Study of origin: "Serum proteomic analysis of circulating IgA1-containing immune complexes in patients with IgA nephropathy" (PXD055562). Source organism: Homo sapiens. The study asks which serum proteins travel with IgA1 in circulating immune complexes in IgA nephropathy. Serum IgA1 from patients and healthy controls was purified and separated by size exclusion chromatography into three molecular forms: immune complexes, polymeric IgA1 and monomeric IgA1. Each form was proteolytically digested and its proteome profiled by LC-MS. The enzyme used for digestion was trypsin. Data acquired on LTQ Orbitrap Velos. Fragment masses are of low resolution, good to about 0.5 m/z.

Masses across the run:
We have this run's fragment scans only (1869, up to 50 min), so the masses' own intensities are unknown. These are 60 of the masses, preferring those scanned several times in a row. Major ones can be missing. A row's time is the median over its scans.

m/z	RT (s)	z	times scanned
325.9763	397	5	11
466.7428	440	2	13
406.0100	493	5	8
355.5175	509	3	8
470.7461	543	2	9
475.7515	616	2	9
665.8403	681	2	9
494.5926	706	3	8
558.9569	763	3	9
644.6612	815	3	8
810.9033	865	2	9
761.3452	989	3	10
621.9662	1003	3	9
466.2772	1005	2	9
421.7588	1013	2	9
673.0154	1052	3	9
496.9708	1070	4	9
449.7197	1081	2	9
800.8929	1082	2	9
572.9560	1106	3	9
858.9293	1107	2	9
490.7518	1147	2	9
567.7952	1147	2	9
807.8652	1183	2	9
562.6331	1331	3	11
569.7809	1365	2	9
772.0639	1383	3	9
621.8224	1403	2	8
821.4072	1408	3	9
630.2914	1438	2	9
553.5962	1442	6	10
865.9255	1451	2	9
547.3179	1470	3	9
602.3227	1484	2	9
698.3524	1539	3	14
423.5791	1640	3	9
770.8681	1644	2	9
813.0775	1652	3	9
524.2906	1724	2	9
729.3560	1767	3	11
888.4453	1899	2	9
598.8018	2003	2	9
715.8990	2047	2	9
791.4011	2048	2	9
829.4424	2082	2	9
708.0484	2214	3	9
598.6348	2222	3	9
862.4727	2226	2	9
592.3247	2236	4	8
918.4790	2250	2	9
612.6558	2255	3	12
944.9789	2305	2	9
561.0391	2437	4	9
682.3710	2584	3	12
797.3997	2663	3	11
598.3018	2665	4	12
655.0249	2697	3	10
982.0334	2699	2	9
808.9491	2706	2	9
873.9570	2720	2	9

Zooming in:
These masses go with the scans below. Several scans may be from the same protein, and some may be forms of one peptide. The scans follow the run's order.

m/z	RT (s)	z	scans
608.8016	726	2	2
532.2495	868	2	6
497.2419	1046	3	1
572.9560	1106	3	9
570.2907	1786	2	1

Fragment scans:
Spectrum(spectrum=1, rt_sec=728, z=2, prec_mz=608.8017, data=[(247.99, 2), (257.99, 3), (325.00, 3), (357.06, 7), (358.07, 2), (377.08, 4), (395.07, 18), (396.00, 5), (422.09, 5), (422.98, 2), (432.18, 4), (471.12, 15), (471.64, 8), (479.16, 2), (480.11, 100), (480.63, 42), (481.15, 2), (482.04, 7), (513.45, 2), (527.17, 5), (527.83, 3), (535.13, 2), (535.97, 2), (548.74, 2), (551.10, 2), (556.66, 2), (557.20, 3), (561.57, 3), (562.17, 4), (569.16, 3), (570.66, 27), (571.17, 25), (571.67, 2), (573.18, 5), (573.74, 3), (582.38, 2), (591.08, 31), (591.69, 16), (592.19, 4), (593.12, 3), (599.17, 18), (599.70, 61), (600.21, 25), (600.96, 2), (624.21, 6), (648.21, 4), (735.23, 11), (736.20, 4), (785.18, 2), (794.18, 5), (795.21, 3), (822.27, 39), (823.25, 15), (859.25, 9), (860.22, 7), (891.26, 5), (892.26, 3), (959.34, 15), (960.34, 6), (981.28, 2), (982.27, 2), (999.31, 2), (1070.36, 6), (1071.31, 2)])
Interpreted peaks: 257.99 (y2-H2O) | 432.18 (y3) | 471.12 (b4) | 480.11 (y8^2) | 599.70 (prec-H2O^2) | 785.18 (b7) | 859.25 (y7) | 1070.36 (b9) | 1071.31 (b9 iso1)
Match: (pyro)-QM(ox)VIENAREK
Confidence: 90%
Close rivals: none
Protein: Protein NPAT (NPAT, Q14207)

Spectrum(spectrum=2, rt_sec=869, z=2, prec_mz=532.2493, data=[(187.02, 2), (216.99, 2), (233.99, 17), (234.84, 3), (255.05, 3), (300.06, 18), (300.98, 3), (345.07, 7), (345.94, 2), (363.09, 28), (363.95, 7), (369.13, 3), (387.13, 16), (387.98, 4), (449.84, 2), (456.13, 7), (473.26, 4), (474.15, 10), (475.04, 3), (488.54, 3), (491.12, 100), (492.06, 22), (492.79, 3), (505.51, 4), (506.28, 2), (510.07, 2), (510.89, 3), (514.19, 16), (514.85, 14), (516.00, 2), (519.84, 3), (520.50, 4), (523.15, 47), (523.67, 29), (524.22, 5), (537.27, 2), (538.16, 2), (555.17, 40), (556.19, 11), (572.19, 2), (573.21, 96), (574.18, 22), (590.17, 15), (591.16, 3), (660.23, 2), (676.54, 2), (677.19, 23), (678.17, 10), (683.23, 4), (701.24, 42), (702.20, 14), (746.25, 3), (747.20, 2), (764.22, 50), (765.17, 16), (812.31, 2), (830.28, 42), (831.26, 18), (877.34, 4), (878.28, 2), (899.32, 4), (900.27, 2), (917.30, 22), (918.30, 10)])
Interpreted peaks: 187.02 (b2) | 216.99 (y2-NH3) | 233.99 (y2) | 300.06 (b3) | 345.07 (y3-H2O) | 363.09 (y3) | 363.95 (y3 iso1) | 369.13 (b4-H2O) | 387.13 (b4) | 387.98 (b4 iso1) | 456.13 (b5-H2O) | 474.15 (b5) | 475.04 (b5 iso1) | 491.12 (y4) | 492.06 (y4 iso1) | 523.15 (prec-H2O^2) | 555.17 (b6-H2O) | 556.19 (b6-H2O iso1) | 572.19 (y5-H2O) | 573.21 (b6) | 574.18 (b6 iso1) | 590.17 (y5) | 591.16 (y5 iso1) | 660.23 (y6-NH3) | 677.19 (y6) | 678.17 (y6 iso1) | 683.23 (b7-H2O) | 701.24 (b7) | 702.20 (b7 iso1) | 746.25 (y7-H2O) | 764.22 (y7) | 765.17 (y7 iso1) | 812.31 (b8-H2O) | 830.28 (b8) | 831.26 (b8 iso1) | 877.34 (y8) | 878.28 (y8 iso1) | 899.32 (b9-H2O) | 917.30 (b9) | 918.30 (b9 iso1)
Match: DALSSVQESQ
Confidence: 99%
Close rivals: none
Protein: Apolipoprotein C-III (APOC3, P02656)

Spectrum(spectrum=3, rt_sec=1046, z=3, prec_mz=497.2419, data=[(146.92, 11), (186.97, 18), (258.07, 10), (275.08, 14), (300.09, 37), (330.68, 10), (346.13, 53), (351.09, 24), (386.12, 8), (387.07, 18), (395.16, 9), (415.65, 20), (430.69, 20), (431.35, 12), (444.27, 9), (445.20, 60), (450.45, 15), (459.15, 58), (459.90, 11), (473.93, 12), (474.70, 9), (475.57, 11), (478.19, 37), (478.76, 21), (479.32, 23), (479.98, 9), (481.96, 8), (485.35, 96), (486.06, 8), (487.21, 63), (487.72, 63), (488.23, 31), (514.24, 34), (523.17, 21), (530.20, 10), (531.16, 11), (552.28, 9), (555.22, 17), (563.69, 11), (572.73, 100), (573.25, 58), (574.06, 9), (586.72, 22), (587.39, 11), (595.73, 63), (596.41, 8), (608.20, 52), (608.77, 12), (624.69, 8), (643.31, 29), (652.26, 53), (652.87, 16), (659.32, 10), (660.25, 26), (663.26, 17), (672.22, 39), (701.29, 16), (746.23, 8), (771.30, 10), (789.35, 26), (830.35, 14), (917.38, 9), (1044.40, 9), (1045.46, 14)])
Against scan 2, this peptide measures about 426.22 Da heavier. Recurring here: scan 2's b2, b3, b4, b7 and b8. Shifted by that mass: that scan's y2 to 660.25 (y6 here), y3 to 789.35 (y7 here).
Interpreted peaks: 146.92 (y1) | 186.97 (b2) | 258.07 (y2-NH3) | 275.08 (y2) | 300.09 (b3) | 346.13 (y3) | 351.09 (b7^2) | 387.07 (b4) | 415.65 (b8^2) | 445.20 (y4) | 459.15 (b9^2) | 514.24 (b10-H2O^2) | 523.17 (b10^2) | 555.22 (b6-H2O or y5-H2O) | 563.69 (b11-H2O^2) | 572.73 (b11^2) | 573.25 (y5 or b6) | 608.20 (b12^2) | 643.31 (y6-NH3) | 660.25 (y6) | 663.26 (b13-H2O^2) | 672.22 (b13^2) | 701.29 (b7) | 771.30 (y7-H2O) | 789.35 (y7) | 830.35 (b8) | 917.38 (y8 or b9) | 1045.46 (b10)
Match: DALSSVQESQVAQQ
Confidence: 98%
Close rivals: none
Protein: Apolipoprotein C-III (APOC3, P02656)

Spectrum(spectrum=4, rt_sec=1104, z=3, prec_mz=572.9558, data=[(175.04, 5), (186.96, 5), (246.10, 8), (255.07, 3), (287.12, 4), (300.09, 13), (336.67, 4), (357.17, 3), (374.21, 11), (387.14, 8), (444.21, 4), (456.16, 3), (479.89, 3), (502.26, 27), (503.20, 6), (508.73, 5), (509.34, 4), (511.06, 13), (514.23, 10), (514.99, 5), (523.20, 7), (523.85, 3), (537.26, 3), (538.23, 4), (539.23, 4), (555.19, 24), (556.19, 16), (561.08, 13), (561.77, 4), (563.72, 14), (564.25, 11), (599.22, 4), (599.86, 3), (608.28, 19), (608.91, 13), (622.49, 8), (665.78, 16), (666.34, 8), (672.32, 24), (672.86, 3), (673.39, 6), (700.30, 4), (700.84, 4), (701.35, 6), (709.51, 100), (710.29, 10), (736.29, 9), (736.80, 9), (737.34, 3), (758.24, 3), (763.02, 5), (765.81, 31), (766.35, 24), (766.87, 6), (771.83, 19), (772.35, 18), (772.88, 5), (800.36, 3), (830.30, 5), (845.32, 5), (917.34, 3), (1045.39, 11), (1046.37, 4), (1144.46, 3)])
Relative to scan 3, this peptide measures about 227.14 Da heavier. The peaks in common include scan 3's b2, b3, b4, b7, b8, b10, b10^2 and b12^2. Shifted by that mass: scan 3's y1 to 374.21 (y3 here), y2 to 502.26 (y4 here), y4 to 672.32 (y6 here).
Interpreted peaks: 175.04 (y1) | 186.96 (b2) | 246.10 (y2) | 300.09 (b3) | 336.67 (y6^2) | 357.17 (y3-NH3) | 374.21 (y3) | 387.14 (b4) | 444.21 (y8^2) | 456.16 (b5-H2O) | 502.26 (y4) | 503.20 (y4 iso1) | 508.73 (y9^2) | 514.23 (b10-H2O^2) | 523.20 (b10^2) | 555.19 (b6-H2O or y5-H2O) | 563.72 (b11-H2O^2 or y10-H2O^2) | 599.22 (b12-H2O^2) | 608.28 (b12^2) | 622.49 (y11^2) | 665.78 (y12^2) | 672.32 (y6) | 700.30 (y13-H2O^2) | 701.35 (b7) | 709.51 (y13^2) | 736.29 (b14^2) | 765.81 (y14^2) | 771.83 (b15^2) | 800.36 (y7) | 830.30 (b8) | 917.34 (b9) | 1045.39 (b10) | 1046.37 (b10 iso1)
Match: DALSSVQESQVAQQAR
Confidence: 99%
Close rivals: none
Protein: Apolipoprotein C-III (APOC3, P02656)

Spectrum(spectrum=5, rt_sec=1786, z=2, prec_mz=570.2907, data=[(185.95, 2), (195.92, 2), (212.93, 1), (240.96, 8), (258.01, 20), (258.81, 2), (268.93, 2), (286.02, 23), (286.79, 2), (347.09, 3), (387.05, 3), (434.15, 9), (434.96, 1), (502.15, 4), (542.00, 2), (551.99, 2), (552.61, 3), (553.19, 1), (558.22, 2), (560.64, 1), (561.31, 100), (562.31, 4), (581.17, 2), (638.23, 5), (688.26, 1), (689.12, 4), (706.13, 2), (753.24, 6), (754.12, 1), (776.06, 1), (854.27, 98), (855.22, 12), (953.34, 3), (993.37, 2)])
Interpreted peaks: 434.15 (y4) | 434.96 (y4 iso1) | 561.31 (prec-H2O^2) | 688.26 (b7-H2O) | 689.12 (b7-NH3) | 706.13 (b7) | 993.37 (b10)
Match: ASNSSMKSSIK
Confidence: 90%
Close rivals: none
Protein: HAUS augmin-like complex subunit 3 (HAUS3, Q68CZ6)

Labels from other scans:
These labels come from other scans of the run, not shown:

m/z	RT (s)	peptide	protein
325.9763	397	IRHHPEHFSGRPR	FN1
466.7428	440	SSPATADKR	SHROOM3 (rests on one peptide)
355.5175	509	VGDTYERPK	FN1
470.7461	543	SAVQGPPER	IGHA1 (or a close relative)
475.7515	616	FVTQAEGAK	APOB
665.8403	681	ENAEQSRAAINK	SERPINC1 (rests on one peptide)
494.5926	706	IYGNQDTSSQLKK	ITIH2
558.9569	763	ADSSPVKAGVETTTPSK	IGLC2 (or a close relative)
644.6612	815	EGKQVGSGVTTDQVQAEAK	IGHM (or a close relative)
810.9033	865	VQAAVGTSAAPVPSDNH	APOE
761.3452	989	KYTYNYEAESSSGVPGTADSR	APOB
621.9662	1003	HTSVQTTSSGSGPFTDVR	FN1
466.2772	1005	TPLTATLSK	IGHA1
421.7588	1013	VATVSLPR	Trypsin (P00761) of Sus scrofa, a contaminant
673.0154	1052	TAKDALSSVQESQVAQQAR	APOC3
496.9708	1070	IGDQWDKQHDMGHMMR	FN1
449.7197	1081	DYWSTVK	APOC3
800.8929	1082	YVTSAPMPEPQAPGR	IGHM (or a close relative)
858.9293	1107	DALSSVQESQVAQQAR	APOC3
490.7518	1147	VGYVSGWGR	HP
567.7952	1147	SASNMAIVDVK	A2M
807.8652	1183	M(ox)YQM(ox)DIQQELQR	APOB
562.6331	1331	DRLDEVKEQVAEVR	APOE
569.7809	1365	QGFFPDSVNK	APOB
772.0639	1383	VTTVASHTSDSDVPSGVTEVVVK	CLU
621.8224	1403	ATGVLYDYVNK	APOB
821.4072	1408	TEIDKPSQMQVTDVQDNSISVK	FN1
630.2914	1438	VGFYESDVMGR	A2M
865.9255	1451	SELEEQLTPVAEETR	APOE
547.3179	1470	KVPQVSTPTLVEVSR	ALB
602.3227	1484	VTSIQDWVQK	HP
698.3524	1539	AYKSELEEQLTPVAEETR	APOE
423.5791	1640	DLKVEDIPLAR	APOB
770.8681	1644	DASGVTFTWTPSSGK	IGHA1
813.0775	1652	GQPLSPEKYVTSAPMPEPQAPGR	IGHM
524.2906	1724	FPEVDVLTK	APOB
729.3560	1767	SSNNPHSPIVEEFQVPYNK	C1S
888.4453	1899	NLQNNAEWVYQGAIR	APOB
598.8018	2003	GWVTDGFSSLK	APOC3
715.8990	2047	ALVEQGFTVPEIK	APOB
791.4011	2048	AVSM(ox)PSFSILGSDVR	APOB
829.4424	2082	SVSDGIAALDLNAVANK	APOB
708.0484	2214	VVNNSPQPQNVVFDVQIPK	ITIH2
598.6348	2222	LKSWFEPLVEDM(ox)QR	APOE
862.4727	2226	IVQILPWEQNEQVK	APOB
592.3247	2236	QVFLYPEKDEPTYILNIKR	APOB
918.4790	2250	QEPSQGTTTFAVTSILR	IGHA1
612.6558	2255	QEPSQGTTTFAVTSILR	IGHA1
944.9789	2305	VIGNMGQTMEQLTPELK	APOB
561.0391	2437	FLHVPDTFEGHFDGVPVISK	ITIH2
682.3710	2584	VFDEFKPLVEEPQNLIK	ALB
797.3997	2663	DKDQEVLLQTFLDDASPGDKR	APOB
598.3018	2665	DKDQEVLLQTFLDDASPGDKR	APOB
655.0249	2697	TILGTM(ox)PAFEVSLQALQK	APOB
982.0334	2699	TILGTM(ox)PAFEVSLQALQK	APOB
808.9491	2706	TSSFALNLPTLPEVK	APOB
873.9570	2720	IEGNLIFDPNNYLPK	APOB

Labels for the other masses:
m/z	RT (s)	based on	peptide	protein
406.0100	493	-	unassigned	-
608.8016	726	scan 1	(pyro)-QM(ox)VIENAREK	NPAT
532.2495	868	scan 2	DALSSVQESQ	APOC3
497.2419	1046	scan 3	DALSSVQESQVAQQ	APOC3
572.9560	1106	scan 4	DALSSVQESQVAQQAR	APOC3
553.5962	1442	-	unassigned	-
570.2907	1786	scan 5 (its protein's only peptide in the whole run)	ASNSSMKSSIK	HAUS3 (rests on one peptide)

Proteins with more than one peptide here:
- Scans 2, 3 and 4: 3 peptides of Apolipoprotein C-III (APOC3, P02656). These scans cover residues 45-60 of its 99 residues.